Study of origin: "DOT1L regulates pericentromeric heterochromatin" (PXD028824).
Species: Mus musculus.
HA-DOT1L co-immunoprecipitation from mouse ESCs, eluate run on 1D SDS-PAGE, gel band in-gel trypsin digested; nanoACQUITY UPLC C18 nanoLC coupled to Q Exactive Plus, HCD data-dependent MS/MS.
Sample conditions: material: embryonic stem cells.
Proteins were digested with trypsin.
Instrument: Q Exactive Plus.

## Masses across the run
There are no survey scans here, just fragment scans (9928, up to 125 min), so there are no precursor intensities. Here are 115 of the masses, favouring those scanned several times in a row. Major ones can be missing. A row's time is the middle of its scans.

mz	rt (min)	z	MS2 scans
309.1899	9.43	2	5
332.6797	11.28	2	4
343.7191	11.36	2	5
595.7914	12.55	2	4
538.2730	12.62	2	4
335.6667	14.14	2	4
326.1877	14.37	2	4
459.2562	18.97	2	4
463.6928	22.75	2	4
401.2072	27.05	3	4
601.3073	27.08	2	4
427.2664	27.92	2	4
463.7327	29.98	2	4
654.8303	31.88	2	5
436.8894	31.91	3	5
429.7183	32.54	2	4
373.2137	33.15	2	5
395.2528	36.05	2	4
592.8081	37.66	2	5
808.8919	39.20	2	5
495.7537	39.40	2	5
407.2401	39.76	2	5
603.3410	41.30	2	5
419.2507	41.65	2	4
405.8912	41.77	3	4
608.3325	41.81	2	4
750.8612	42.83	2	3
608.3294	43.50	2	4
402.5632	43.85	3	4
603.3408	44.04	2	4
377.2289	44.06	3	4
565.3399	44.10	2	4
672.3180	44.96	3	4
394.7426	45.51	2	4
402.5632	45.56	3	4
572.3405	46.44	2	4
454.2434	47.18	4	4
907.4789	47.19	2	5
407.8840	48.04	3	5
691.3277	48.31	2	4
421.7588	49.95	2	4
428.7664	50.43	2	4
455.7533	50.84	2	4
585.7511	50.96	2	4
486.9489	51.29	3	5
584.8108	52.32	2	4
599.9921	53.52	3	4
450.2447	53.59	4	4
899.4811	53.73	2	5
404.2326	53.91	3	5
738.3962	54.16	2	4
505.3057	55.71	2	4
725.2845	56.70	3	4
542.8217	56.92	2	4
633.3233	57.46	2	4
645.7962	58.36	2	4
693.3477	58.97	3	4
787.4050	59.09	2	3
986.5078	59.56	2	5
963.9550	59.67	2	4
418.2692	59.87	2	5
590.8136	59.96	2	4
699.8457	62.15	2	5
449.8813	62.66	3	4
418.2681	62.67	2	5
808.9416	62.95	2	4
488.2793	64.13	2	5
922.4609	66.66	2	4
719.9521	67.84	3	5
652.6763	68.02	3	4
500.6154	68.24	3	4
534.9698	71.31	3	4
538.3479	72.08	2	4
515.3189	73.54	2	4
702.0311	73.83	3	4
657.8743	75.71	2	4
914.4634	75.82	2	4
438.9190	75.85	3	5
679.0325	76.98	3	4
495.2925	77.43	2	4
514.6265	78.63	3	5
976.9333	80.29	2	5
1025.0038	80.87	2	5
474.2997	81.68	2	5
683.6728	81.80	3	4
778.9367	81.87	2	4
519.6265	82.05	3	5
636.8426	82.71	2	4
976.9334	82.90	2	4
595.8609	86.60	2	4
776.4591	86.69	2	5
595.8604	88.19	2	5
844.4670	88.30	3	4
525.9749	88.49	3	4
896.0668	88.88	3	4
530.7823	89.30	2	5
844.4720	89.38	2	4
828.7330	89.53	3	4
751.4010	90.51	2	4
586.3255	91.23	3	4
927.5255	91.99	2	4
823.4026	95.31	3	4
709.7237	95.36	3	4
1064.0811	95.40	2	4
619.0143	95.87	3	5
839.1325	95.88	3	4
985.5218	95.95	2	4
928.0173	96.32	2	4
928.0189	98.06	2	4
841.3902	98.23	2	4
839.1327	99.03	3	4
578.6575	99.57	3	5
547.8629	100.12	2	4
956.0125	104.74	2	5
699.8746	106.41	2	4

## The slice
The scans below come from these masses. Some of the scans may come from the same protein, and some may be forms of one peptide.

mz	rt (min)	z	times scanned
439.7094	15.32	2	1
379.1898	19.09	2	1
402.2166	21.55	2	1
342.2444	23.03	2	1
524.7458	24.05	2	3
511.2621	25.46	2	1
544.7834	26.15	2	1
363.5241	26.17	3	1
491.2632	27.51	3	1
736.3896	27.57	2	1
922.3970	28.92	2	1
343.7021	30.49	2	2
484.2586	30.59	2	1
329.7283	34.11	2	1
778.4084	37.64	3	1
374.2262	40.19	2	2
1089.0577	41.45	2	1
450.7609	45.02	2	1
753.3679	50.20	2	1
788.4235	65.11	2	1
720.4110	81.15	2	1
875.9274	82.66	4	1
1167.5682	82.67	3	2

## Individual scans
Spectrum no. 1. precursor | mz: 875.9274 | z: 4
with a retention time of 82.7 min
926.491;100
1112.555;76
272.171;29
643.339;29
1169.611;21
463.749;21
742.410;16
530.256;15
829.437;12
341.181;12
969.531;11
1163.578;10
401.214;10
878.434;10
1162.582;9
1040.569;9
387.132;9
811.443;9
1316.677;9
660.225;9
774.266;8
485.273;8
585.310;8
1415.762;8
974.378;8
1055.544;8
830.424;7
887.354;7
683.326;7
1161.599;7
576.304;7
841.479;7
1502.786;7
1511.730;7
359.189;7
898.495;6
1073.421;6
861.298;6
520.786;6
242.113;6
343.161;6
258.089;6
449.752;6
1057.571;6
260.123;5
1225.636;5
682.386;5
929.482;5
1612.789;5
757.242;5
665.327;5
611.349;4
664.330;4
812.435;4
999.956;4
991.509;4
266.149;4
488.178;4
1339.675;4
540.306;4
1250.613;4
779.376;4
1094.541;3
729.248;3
Peak annotations: 272.17: y2 +PR; 401.21: y3 +E; 530.26: y4 +E; 643.34: y5 +L; 829.44: y7 +SV; 926.49: y8 +P; 463.75: y8++; 1055.54: y9 +E; 1112.56: y10 +G; 1225.64: y11 +I; 1339.68: y12 +N; 1511.73: y14 +GD; 1612.79: y15 +T; 999.96: y18++ +PC(+57.02)E; 260.12: b3 +SAT; 359.19: b4 +V; 742.41: b8; 841.48: b9 +V; 898.50: b10 +G; 449.75: b10++; 969.53: b11 +A; 485.27: b11++; 1040.57: b12 +A; 520.79: b12++; 1169.61: b13 +E; 585.31: b13++; 1316.68: b14 +F; 1415.76: b15 +V; 1502.79: b16 +S; 1094.54: y10-H2O; 242.11: b3-H2O; 341.18: b4-H2O; 576.30: b13-H2O++; 258.09: int PC(+57.02); 343.16: int DNI; 387.13: int PC(+57.02)E; 488.18: int PC(+57.02)ET; 660.23: int PC(+57.02)ETGD
Possible peptides:
* SATVKPGTVGAAEFVSPC(+57.02)ETGDNIGEPSVLEEPR | 0.99

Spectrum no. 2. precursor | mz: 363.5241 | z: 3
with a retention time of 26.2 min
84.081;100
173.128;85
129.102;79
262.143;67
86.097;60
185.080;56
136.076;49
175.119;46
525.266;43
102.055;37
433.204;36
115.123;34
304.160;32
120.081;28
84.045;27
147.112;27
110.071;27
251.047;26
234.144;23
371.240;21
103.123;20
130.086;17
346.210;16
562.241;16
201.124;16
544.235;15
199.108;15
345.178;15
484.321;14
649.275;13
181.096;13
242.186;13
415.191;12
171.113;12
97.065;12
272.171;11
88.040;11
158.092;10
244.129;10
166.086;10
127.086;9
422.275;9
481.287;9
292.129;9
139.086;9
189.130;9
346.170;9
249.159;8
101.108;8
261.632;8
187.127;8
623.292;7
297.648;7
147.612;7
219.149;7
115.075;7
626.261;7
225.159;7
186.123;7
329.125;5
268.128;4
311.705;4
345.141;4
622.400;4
Peak annotations: 175.12: y1 +R; 304.16: y2 +E; 433.20: y3 +E; 562.24: y4 +E; 649.28: y5 +S; 242.19: b2 +KL; 158.09: y1-NH3; 415.19: y3-H2O; 544.24: y4-H2O; 225.16: b2-NH3; 422.28: b4-H2O; 101.11: a1; 84.05: E-H2O immonium; 84.08: K-NH3 immonium; 86.10: L/I immonium; 102.06: E immonium
Possible peptides:
* KLPTSEEER | 0.99

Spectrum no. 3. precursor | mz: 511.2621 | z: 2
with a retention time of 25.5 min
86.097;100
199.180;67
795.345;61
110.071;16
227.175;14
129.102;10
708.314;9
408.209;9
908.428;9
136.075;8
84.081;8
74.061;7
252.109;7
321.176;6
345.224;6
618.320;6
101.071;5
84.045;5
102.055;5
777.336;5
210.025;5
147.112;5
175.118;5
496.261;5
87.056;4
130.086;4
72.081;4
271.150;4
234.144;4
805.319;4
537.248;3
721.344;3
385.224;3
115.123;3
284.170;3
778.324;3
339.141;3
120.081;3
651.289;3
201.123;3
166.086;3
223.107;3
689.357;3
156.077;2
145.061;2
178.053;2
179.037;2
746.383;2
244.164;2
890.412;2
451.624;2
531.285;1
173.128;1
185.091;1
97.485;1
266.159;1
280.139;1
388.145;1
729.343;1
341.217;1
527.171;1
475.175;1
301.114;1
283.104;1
Peak annotations: 147.11: y1 +K; 234.14: y2 +S; 321.18: y3 +S; 408.21: y4 +S; 537.25: y5 +E; 651.29: y6 +N; 708.31: y7 +G; 795.35: y8 +S; 908.43: y9 +L; 227.18: b2 +LL; 129.10: y1-H2O; 130.09: y1-NH3; 777.34: y8-H2O; 778.32: y8-NH3; 890.41: y9-H2O; 199.18: a2; 145.06: int SG; 173.13: int LS-CO; 201.12: int LS; 283.10: int GNE-H2O; 301.11: int GNE; 388.15: int SGNE; 84.05: E-H2O immonium; 84.08: K-NH3 immonium; 86.10: L/I immonium; 87.06: N immonium; 102.06: E immonium
Possible peptides:
* LLSGNESSSK | 0.99

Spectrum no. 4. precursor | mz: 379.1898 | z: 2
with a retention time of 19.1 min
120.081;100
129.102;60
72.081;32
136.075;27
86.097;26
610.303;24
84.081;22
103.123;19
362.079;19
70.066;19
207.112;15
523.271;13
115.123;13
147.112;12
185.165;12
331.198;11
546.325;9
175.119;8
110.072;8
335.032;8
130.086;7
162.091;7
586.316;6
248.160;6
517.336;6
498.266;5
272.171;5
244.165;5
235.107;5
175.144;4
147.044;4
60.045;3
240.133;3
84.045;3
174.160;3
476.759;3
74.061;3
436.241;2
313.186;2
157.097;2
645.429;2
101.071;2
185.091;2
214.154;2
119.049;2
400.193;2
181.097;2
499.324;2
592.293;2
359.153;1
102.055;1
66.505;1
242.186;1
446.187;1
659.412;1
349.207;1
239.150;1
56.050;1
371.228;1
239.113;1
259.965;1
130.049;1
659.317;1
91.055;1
Peak annotations: 147.11: y1 +K; 248.16: y2 +T; 349.21: y3 +T; 436.24: y4 +S; 523.27: y5 +S; 610.30: y6 +S; 235.11: b2 +FS; 129.10: y1-H2O; 130.09: y1-NH3; 331.20: y3-H2O; 592.29: y6-H2O; 207.11: a2; 60.05: S immonium; 74.06: T immonium; 84.08: K-NH3 immonium; 120.08: F immonium
Possible peptides:
* FSSSTTK | 0.99

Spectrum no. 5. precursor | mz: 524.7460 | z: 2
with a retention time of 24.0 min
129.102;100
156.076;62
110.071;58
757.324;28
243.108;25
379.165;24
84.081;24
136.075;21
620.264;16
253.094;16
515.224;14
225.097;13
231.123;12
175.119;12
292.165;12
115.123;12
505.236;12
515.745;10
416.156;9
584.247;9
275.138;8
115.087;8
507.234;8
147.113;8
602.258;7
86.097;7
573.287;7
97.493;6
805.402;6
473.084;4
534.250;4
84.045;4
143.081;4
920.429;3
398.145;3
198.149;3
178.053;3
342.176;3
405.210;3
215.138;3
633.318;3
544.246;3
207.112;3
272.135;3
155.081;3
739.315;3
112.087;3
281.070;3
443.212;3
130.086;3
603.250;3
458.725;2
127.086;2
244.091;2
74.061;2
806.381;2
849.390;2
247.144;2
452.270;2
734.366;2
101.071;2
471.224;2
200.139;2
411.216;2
Peak annotations: 156.08: y1 +H; 243.11: y2 +S; 342.18: y3 +V; 505.24: y4 +Y; 620.26: y5 +D; 757.32: y6 +H; 379.17: y6++; 443.21: y7++ +K; 292.17: b2 +YK; 544.25: b4 +HD; 806.38: b6 +YV; 225.10: y2-H2O; 602.26: y5-H2O; 739.32: y6-H2O; 275.14: b2-NH3; 411.22: b3-H2O; 515.75: precursor-H2O++; 253.09: int HD; 416.16: int HDY; 515.22: int HDYV; 84.08: K-NH3 immonium; 110.07: H immonium; 136.08: Y immonium
Possible peptides:
* YKHDYVSH | 0.99

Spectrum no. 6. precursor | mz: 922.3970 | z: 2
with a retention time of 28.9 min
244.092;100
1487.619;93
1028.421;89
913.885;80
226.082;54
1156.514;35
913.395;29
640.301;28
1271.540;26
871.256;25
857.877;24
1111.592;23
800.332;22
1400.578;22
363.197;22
Peak annotations: 363.20: y3 +TSR; 640.30: y5 +YN; 800.33: y6 +C(+57.02); 1028.42: y8 +NN; 1156.51: y9 +K; 1271.54: y10 +D; 1400.58: y11 +E; 1487.62: y12 +S; 857.88: y14++ +NI; 244.09: b2 +EN; 226.08: b2-H2O; 913.40: precursor-H2O++; 913.89: precursor-NH3++
Possible peptides:
* ENISEDKNNC(+57.02)YNTSR | 0.99

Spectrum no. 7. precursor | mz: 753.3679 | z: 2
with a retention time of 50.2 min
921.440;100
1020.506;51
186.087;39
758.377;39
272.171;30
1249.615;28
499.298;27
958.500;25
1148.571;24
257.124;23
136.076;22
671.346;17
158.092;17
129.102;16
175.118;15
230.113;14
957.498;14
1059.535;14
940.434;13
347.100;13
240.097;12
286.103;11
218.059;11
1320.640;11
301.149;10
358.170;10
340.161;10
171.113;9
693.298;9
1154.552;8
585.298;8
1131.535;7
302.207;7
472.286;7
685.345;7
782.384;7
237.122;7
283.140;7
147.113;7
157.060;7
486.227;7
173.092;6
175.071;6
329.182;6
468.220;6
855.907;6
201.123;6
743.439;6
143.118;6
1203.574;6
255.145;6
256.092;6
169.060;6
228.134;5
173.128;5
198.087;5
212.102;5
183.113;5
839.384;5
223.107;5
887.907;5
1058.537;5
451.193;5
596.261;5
Peak annotations: 175.12: y1 +R; 272.17: y2 +P; 499.30: y4 +NI; 671.35: y6 +GD; 758.38: y7 +S; 921.44: y8 +Y; 1020.51: y9 +V; 1148.57: y10 +Q; 1249.62: y11 +T; 1320.64: y12 +A; 186.09: b2 +NA; 257.12: b3 +A; 358.17: b4 +T; 486.23: b5 +Q; 585.30: b6 +V; 255.15: y2-NH3; 1131.54: y10-NH3; 169.06: b2-NH3; 240.10: b3-NH3; 340.16: b4-H2O; 468.22: b5-H2O; 158.09: a2; 173.09: int AT; 212.10: int TQ-H2O; 228.13: int QV; 230.11: int TQ; 283.14: int ATQ-H2O; 301.15: int ATQ; 329.18: int TQV; 136.08: Y immonium
Possible peptides:
* NAATQVYSGDNIPR | 0.99

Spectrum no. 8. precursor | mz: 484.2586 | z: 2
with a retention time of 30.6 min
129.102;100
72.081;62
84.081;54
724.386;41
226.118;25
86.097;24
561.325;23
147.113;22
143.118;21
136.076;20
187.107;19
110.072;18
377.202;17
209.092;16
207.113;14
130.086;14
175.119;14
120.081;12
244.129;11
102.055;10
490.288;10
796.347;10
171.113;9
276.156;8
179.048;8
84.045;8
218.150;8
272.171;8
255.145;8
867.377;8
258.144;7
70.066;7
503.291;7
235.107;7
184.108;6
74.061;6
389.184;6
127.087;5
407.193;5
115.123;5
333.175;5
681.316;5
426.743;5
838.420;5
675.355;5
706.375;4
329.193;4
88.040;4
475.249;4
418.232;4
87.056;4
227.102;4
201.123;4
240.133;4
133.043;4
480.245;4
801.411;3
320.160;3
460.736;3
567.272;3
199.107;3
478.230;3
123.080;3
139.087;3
Peak annotations: 147.11: y1 +K; 276.16: y2 +E; 377.20: y3 +T; 490.29: y4 +L; 561.33: y5 +A; 724.39: y6 +Y; 426.74: y7++ +K; 244.13: b2 +DK; 407.19: b3 +Y; 478.23: b4 +A; 129.10: y1-H2O; 130.09: y1-NH3; 258.14: y2-H2O; 706.38: y6-H2O; 418.23: y7-NH3++; 226.12: b2-H2O; 227.10: b2-NH3; 389.18: b3-H2O; 88.04: a1; 475.25: precursor-H2O++; 74.06: T immonium; 84.05: E-H2O immonium; 84.08: K-NH3 immonium; 86.10: L/I immonium; 102.06: E immonium; 136.08: Y immonium
Possible peptides:
* DKYALTEK | 0.99

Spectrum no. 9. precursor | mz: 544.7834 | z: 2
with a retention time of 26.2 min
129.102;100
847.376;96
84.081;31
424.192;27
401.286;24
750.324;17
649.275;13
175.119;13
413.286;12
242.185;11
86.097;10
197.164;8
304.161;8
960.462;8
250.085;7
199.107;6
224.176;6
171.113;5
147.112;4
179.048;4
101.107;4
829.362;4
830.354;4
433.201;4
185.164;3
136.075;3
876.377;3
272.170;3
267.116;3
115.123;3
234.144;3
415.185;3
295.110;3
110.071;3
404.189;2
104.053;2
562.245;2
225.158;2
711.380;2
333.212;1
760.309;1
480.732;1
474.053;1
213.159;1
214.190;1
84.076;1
The same neutral mass as scan 2, at another charge and at about the same time. Shared peaks include scan 2's b2, y1, y2, y3, y4 and y5.
Peak annotations: 175.12: y1 +R; 304.16: y2 +E; 433.20: y3 +E; 562.25: y4 +E; 649.28: y5 +S; 750.32: y6 +T; 847.38: y7 +P; 424.19: y7++; 960.46: y8 +L; 480.73: y8++; 242.19: b2 +KL; 829.36: y7-H2O; 830.35: y7-NH3; 415.19: y7-H2O++; 224.18: b2-H2O; 225.16: b2-NH3; 101.11: a1; 214.19: a2; 171.11: int PT-CO; 199.11: int PT; 84.08: K-NH3 immonium; 86.10: L/I immonium
Possible peptides:
* KLPTSEEER | 0.99

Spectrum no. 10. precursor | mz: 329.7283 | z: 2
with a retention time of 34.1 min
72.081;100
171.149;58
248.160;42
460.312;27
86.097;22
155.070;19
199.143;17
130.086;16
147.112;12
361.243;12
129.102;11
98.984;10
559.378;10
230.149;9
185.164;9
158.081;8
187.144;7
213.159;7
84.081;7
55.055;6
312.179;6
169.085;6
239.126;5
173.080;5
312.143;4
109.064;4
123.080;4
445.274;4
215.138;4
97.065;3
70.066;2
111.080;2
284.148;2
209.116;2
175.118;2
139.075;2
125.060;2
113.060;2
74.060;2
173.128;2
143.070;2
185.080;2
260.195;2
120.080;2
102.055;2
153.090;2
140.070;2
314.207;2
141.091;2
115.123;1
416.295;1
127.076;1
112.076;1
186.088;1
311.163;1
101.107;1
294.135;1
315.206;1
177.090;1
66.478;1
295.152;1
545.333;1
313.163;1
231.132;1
Peak annotations: none
Possible peptides: no peptide assigned

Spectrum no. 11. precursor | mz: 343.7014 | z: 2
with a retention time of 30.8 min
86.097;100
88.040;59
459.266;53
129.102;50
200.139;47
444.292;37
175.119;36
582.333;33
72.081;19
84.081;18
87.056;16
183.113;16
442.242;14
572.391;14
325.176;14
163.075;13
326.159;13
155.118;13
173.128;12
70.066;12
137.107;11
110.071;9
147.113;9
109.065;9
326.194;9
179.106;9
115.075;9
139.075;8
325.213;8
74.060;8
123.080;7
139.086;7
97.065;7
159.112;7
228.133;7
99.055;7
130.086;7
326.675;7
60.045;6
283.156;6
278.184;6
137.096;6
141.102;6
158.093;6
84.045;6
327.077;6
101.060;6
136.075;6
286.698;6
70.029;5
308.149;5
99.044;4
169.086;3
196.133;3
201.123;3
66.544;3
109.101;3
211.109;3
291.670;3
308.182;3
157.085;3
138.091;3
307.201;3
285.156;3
Peak annotations: none
Possible peptides: unidentified

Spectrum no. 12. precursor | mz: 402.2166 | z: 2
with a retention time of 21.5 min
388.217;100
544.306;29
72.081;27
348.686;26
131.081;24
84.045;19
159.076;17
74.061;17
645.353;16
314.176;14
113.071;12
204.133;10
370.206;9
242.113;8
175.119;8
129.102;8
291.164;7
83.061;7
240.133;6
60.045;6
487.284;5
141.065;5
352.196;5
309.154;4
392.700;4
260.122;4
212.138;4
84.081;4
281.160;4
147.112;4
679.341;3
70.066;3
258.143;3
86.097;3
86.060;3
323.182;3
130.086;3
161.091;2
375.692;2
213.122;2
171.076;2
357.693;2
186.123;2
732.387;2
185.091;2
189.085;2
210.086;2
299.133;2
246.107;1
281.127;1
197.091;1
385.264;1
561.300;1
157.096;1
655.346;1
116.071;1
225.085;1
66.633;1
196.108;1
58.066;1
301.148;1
Peak annotations: 147.11: y1 +K; 204.13: y2 +G; 291.16: y3 +S; 388.22: y4 +P; 487.28: y5 +V; 544.31: y6 +G; 645.35: y7 +T; 323.18: y7++; 732.39: y8 +S; 159.08: b2 +AS; 260.12: b3 +T; 129.10: y1-H2O; 130.09: y1-NH3; 186.12: y2-H2O; 370.21: y4-H2O; 314.18: y7-H2O++; 357.69: y8-H2O++; 141.07: b2-H2O; 242.11: b3-H2O; 299.13: b4-H2O; 131.08: a2; 157.10: int GV; 161.09: int ST-CO; 171.08: int ST-H2O; 185.09: int PS; 189.09: int ST; 240.13: int TGV-H2O; 246.11: int STG; 258.14: int TGV; 60.05: S immonium; 70.07: P immonium; 72.08: V immonium; 74.06: T immonium; 84.08: K-NH3 immonium
Possible peptides:
* ASTGVPSGK | 0.99

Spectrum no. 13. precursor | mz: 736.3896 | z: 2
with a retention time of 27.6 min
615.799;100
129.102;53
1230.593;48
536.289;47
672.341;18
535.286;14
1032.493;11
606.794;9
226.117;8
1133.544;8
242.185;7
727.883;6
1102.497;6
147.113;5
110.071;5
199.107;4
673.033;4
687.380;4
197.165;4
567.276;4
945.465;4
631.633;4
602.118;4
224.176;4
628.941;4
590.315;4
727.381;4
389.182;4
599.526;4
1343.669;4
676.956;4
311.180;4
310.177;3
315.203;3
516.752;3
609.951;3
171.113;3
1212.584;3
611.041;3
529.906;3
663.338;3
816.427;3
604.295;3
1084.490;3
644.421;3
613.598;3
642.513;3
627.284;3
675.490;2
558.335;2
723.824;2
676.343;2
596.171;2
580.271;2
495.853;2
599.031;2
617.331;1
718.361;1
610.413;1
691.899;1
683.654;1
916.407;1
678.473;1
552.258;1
Against scan 9, the neutral mass is about 383.21 Da heavier. The peaks in common include that scan's b2. Moved by the same mass: scan 9's y1 to 558.34 (y5 here), y2 to 687.38 (y6 here), y3 to 816.43 (y7 here), y4 to 945.47 (y8 here), y5 to 1032.49 (y9 here).
Peak annotations: 147.11: y1 +K; 315.20: y3 +PA; 558.34: y5 +RS; 687.38: y6 +E; 816.43: y7 +E; 945.47: y8 +E; 1032.49: y9 +S; 516.75: y9++; 1133.54: y10 +T; 567.28: y10++; 1230.59: y11 +P; 615.80: y11++; 1343.67: y12 +L; 672.34: y12++; 242.19: b2 +KL; 663.34: b12++; 129.10: y1-H2O; 1212.58: y11-H2O; 606.79: y11-H2O++; 224.18: b2-H2O; 727.38: precursor-H2O++; 727.88: precursor-NH3++; 171.11: int PT-CO; 199.11: int PT
Possible peptides:
* KLPTSEEERSPAK | 0.99

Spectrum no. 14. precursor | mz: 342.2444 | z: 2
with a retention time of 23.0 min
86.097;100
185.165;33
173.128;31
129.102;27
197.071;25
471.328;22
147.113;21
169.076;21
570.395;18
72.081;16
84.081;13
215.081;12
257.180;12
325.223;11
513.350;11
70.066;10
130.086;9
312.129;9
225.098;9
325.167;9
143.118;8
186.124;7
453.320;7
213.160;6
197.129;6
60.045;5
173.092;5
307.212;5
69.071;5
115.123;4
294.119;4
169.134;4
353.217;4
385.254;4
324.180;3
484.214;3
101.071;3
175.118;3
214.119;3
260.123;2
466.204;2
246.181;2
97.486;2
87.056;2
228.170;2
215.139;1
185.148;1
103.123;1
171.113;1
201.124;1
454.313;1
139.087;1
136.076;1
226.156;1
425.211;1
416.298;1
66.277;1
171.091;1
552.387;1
Peak annotations: none
Possible peptides: no confident match

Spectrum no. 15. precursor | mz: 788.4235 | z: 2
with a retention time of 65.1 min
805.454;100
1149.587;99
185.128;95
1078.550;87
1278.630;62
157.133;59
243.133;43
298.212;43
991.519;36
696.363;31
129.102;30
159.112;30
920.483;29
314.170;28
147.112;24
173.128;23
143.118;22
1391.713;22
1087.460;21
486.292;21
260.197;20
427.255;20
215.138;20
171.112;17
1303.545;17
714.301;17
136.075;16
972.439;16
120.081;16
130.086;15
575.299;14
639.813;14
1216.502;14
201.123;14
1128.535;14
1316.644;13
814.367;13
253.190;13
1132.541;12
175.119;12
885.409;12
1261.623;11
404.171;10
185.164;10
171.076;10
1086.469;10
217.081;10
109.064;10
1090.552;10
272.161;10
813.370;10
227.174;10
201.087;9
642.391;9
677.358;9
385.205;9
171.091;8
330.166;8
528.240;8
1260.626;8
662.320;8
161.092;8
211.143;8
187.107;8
Peak annotations: 175.12: y1 +R; 991.52: y8; 1149.59: y10 +GT; 575.30: y10++; 1278.63: y11 +E; 639.81: y11++; 1391.71: y12 +I; 696.36: y12++; 185.13: b2 +LA; 298.21: b3 +I; 427.26: b4 +E; 1260.63: y11-H2O; 157.13: a2; 272.16: int GTI; 314.17: int AIE; 1261.62: y11-H2O isotope
Possible peptides:
* LAIEGTIIM(+15.99)SENLR | 0.90

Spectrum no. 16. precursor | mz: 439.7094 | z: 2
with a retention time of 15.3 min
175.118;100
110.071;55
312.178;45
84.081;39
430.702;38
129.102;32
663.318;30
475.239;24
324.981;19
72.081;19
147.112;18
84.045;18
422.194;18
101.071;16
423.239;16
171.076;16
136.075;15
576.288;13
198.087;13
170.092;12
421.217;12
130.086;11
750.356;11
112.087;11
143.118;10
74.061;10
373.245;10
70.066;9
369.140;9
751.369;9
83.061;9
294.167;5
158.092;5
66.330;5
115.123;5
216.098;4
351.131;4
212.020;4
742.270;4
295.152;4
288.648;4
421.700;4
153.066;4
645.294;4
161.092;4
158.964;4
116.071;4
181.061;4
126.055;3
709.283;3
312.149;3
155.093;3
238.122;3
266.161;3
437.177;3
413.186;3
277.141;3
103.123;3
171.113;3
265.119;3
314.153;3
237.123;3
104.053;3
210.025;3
Peak annotations: 175.12: y1 +R; 312.18: y2 +H; 475.24: y3 +Y; 576.29: y4 +T; 288.65: y4++; 663.32: y5 +S; 750.36: y6 +S; 216.10: b2 +QS; 158.09: y1-NH3; 294.17: y2-H2O; 295.15: y2-NH3; 198.09: b2-H2O; 101.07: a1; 430.70: precursor-H2O++; 237.12: int TY-CO; 265.12: int TY; 74.06: T immonium; 84.05: Q-NH3 immonium; 110.07: H immonium; 112.09: R-NH3 immonium; 136.08: Y immonium
Possible peptides:
* QSSTYHR | 0.99

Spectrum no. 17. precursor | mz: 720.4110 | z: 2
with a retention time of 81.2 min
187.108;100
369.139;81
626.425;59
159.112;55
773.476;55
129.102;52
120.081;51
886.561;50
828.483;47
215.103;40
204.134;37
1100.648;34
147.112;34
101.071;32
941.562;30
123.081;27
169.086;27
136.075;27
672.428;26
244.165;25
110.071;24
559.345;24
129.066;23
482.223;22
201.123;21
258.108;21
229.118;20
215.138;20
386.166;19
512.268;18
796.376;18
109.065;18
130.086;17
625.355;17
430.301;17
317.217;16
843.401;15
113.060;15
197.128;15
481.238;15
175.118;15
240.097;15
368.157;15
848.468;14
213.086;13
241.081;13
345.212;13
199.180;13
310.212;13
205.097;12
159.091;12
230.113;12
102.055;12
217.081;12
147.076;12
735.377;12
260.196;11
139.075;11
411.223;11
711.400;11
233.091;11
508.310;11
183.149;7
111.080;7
Peak annotations: 147.11: y1 +K; 204.13: y2 +G; 317.22: y3 +L; 430.30: y4 +L; 626.43: y6 +PV; 828.48: y8 +SD; 941.56: y9 +I; 258.11: b2 +QE; 386.17: b3 +Q; 129.10: y1-H2O; 130.09: y1-NH3; 187.11: y2-NH3; 240.10: b2-H2O; 241.08: b2-NH3; 368.16: b3-H2O; 369.14: b3-NH3; 481.24: b4-H2O; 482.22: b4-NH3; 796.38: b7-H2O; 101.07: a1; 230.11: a2; 711.40: precursor-H2O++; 197.13: int PV; 201.12: int IS; 213.09: int DP; 310.21: int PVL; 102.06: E immonium
Possible peptides:
* QEQLISDPVLLGK | 0.99

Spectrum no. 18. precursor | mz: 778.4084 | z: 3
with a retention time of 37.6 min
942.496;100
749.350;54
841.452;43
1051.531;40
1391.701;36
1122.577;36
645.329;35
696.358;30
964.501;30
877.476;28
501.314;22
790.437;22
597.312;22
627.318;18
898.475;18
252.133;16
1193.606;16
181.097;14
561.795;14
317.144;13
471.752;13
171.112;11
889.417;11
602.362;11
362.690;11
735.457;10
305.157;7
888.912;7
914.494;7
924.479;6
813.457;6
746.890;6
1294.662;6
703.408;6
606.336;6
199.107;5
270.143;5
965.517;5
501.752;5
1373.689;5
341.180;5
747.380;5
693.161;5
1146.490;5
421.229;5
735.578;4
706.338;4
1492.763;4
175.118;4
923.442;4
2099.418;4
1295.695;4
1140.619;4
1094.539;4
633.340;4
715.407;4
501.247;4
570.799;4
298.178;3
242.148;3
Peak annotations: 501.31: y4; 602.36: y5 +T; 703.41: y6 +T; 790.44: y7 +S; 877.48: y8 +S; 964.50: y9 +S; 1051.53: y10 +S; 1122.58: y11 +A; 561.80: y11++; 1193.61: y12 +A; 597.31: y12++; 1294.66: y13 +T; 1391.70: y14 +P; 696.36: y14++; 1492.76: y15 +T; 746.89: y15++; 645.33: b6; 841.45: b8 +PV; 421.23: b8++; 942.50: b9 +T; 471.75: b9++; 1140.62: b11 +PT; 570.80: b11++; 1373.69: y14-H2O; 627.32: b6-H2O; 362.69: b7-H2O++; 924.48: b9-H2O; 633.34: b13-NH3++; 813.46: a8; 171.11: int TP-CO; 181.10: int TP-H2O; 199.11: int TP; 252.13: int PTA-H2O; 270.14: int PTA; 298.18: int PVT; 317.14: int AASS; 341.18: int PTAA
Possible peptides:
* RSNISSPVTPTAASSSSTTPTRK | 0.99

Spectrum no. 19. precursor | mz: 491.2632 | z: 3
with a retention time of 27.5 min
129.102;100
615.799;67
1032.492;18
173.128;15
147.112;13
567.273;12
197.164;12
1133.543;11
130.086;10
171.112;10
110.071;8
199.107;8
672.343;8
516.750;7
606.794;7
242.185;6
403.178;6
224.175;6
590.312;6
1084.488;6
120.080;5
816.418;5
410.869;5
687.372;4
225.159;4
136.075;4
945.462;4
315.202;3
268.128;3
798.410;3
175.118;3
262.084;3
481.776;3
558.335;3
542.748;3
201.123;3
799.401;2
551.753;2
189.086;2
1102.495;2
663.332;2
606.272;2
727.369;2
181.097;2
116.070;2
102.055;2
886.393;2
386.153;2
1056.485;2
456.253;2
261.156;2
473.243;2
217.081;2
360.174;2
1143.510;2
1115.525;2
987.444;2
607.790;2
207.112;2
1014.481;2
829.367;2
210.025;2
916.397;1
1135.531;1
The same neutral mass as scan 13, in a different charge state and at about the same time. The peaks in common include that scan's y7, y8, y9, y9++, y10, y10++, y11++ and y12++.
Peak annotations: 147.11: y1 +K; 315.20: y3 +PA; 558.34: y5 +RS; 687.37: y6 +E; 816.42: y7 +E; 945.46: y8 +E; 1032.49: y9 +S; 516.75: y9++; 1133.54: y10 +T; 567.27: y10++; 615.80: y11++ +P; 410.87: y11+++; 672.34: y12++ +L; 242.19: b2 +KL; 663.33: b12++; 129.10: y1-H2O; 130.09: y1-NH3; 201.12: y2-NH3; 798.41: y7-H2O; 1014.48: y9-H2O; 1115.53: y10-H2O; 606.79: y11-H2O++; 224.18: b2-H2O; 225.16: b2-NH3; 171.11: int PT-CO; 181.10: int PT-H2O; 189.09: int TS; 199.11: int PT; 217.08: int SE; 102.06: E immonium
Possible peptides:
* KLPTSEEERSPAK | 0.99

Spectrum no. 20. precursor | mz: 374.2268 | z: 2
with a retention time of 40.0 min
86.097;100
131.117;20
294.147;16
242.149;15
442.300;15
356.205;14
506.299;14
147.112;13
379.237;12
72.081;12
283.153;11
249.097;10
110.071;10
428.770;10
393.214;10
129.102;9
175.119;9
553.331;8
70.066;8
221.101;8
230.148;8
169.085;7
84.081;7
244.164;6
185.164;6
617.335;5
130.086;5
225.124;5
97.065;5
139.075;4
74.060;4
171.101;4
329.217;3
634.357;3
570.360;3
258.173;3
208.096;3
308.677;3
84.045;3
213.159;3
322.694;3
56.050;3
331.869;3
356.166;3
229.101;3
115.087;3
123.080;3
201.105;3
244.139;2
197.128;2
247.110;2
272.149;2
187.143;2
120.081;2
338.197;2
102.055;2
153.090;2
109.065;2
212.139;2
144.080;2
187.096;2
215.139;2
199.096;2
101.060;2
Peak annotations: none
Possible peptides: no peptide assigned

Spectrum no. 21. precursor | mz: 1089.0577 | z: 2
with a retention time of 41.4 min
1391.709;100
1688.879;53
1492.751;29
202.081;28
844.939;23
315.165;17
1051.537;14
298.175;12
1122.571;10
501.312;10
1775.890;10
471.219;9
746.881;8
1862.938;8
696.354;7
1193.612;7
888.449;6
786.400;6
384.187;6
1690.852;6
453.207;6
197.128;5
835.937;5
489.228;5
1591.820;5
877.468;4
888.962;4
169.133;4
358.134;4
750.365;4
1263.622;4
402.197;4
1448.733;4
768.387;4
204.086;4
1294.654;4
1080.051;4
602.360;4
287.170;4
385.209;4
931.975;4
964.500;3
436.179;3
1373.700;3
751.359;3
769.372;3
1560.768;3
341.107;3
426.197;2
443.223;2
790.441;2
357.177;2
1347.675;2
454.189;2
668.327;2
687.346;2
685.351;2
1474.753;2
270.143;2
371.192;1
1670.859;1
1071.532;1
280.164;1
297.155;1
Relative to scan 18, the neutral mass is about 156.10 Da lighter. The peaks in common include that scan's y10, y11, y12, y13, y14, y14++, y15 and y15++. Shifted by that mass: that scan's b6 to 489.23 (b5 here), b8 to 685.35 (b7 here), b9 to 786.40 (b8 here).
Peak annotations: 501.31: y4; 602.36: y5 +T; 790.44: y7 +ST; 877.47: y8 +S; 964.50: y9 +S; 1051.54: y10 +S; 1122.57: y11 +A; 1193.61: y12 +A; 1294.65: y13 +T; 1391.71: y14 +P; 696.35: y14++; 1492.75: y15 +T; 746.88: y15++; 1591.82: y16 +V; 1688.88: y17 +P; 844.94: y17++; 1775.89: y18 +S; 888.45: y18++; 1862.94: y19 +S; 931.98: y19++; 202.08: b2 +SN; 315.17: b3 +I; 402.20: b4 +S; 489.23: b5 +S; 685.35: b7 +PV; 786.40: b8 +T; 1373.70: y14-H2O; 687.35: y14-H2O++; 1474.75: y15-H2O; 1670.86: y17-H2O; 835.94: y17-H2O++; 297.16: b3-H2O; 384.19: b4-H2O; 471.22: b5-H2O; 668.33: b7-NH3; 768.39: b8-H2O; 769.37: b8-NH3; 287.17: a3; 1080.05: precursor-H2O++; 169.13: int PV-CO; 197.13: int PV; 270.14: int PTA; 280.16: int PVT-H2O; 298.18: int PVT; 371.19: int SSPV; 385.21: int ISSP
Possible peptides:
* SNISSPVTPTAASSSSTTPTRK | 0.99

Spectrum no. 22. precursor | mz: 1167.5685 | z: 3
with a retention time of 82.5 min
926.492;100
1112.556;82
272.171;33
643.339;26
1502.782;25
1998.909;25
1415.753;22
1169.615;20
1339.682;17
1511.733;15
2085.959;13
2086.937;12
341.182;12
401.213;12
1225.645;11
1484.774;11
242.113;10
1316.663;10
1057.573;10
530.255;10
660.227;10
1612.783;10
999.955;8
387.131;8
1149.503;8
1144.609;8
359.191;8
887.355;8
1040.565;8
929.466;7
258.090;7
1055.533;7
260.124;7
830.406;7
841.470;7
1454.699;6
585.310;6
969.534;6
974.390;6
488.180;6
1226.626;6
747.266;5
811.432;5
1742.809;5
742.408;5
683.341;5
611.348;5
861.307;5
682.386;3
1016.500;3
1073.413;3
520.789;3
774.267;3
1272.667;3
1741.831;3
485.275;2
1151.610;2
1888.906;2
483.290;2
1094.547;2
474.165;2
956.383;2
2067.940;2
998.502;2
The same neutral mass as scan 1, at another charge and at about the same time. Recurring here: scan 1's y8, y9, y10, y11, y12, y14, y15 and y18++.
Peak annotations: 272.17: y2 +PR; 401.21: y3 +E; 530.26: y4 +E; 643.34: y5 +L; 926.49: y8 +PSV; 1055.53: y9 +E; 1112.56: y10 +G; 1225.65: y11 +I; 1339.68: y12 +N; 1454.70: y13 +D; 1511.73: y14 +G; 1612.78: y15 +T; 1741.83: y16 +E; 1998.91: y18 +PC(+57.02); 999.96: y18++; 260.12: b3 +SAT; 359.19: b4 +V; 742.41: b8; 841.47: b9 +V; 969.53: b11 +GA; 485.28: b11++; 1040.57: b12 +A; 520.79: b12++; 1169.62: b13 +E; 585.31: b13++; 1415.75: b15 +FV; 1502.78: b16 +S; 1888.91: b19 +PC(+57.02)E; 811.43: y7-H2O; 1094.55: y10-H2O; 2067.94: y19-H2O; 242.11: b3-H2O; 341.18: b4-H2O; 1151.61: b13-H2O; 1484.77: b16-H2O; 258.09: int PC(+57.02); 387.13: int PC(+57.02)E; 474.17: int SPC(+57.02)E; 488.18: int PC(+57.02)ET; 660.23: int PC(+57.02)ETGD
Possible peptides:
* SATVKPGTVGAAEFVSPC(+57.02)ETGDNIGEPSVLEEPR | 0.99

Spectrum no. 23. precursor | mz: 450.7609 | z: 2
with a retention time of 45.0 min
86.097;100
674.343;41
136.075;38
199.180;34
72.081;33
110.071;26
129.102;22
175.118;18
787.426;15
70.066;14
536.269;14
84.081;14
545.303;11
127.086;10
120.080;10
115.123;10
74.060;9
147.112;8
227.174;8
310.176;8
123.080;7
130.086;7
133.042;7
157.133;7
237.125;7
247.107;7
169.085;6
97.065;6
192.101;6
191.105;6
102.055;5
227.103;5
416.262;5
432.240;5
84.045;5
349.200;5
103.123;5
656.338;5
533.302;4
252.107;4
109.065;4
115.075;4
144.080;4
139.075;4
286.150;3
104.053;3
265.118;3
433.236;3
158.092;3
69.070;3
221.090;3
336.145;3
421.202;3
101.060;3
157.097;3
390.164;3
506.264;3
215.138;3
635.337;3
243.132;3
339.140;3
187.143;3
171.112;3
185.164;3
Peak annotations: 175.12: y1 +R; 416.26: y3 +LQ; 545.30: y4 +E; 674.34: y5 +E; 787.43: y6 +L; 227.17: b2 +LL; 158.09: y1-NH3; 286.15: y2-NH3; 656.34: y5-H2O; 199.18: a2; 84.05: E-H2O immonium; 86.10: L/I immonium; 102.06: E immonium
Possible peptides:
* LLEELQR | 0.95

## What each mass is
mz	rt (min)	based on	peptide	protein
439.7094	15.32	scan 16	QSSTYHR	Zscan4f (or a close relative)
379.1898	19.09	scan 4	FSSSTTK	Utf1 (or a close relative)
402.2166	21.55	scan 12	ASTGVPSGK	Tp53bp1
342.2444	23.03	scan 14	no label	-
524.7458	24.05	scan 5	YKHDYVSH	Tp53bp1
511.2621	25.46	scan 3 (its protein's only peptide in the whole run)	LLSGNESSSK	Fam133b (rests on one peptide)
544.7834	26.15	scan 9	KLPTSEEER	Tp53bp1
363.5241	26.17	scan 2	KLPTSEEER	Tp53bp1
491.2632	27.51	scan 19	KLPTSEEERSPAK	Tp53bp1
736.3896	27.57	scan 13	KLPTSEEERSPAK	Tp53bp1
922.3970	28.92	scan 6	ENISEDKNNC(+57.02)YNTSR	Zscan4f (or a close relative)
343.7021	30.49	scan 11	no label	-
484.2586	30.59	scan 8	DKYALTEK	Zscan4f (or a close relative)
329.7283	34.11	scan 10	no label	-
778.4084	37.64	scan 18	RSNISSPVTPTAASSSSTTPTRK	Tp53bp1
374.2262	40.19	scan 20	no label	-
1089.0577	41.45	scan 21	SNISSPVTPTAASSSSTTPTRK	Tp53bp1
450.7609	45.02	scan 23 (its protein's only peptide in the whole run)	LLEELQR	Znf445 (or a close relative) (rests on one peptide)
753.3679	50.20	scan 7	NAATQVYSGDNIPR	Zscan4f (or a close relative)
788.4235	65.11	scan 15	LAIEGTIIM(+15.99)SENLR	Dnah8
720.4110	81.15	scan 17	QEQLISDPVLLGK	Zscan4f
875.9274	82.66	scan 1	SATVKPGTVGAAEFVSPC(+57.02)ETGDNIGEPSVLEEPR	Tp53bp1
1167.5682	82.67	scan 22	SATVKPGTVGAAEFVSPC(+57.02)ETGDNIGEPSVLEEPR	Tp53bp1

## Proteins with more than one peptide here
- Scans 1, 2, 5, 9, 12, 13, 18, 19, 21 and 22: 7 peptides of TP53-binding protein 1 (Tp53bp1, P70399). These scans cover residues 1627-1649, 1656-1664, 1666-1678, 1683-1716 and 1962-1969 of its 1969 residues.
- Scans 6, 7, 8, 16 and 17: 5 peptides of Zinc finger and SCAN domain containing protein 4F (Zscan4f, Q3URS2). These scans cover residues 93-100, 269-297, 361-373 and 491-497 of its 506 residues. 4 of the peptides could also come from a close relative.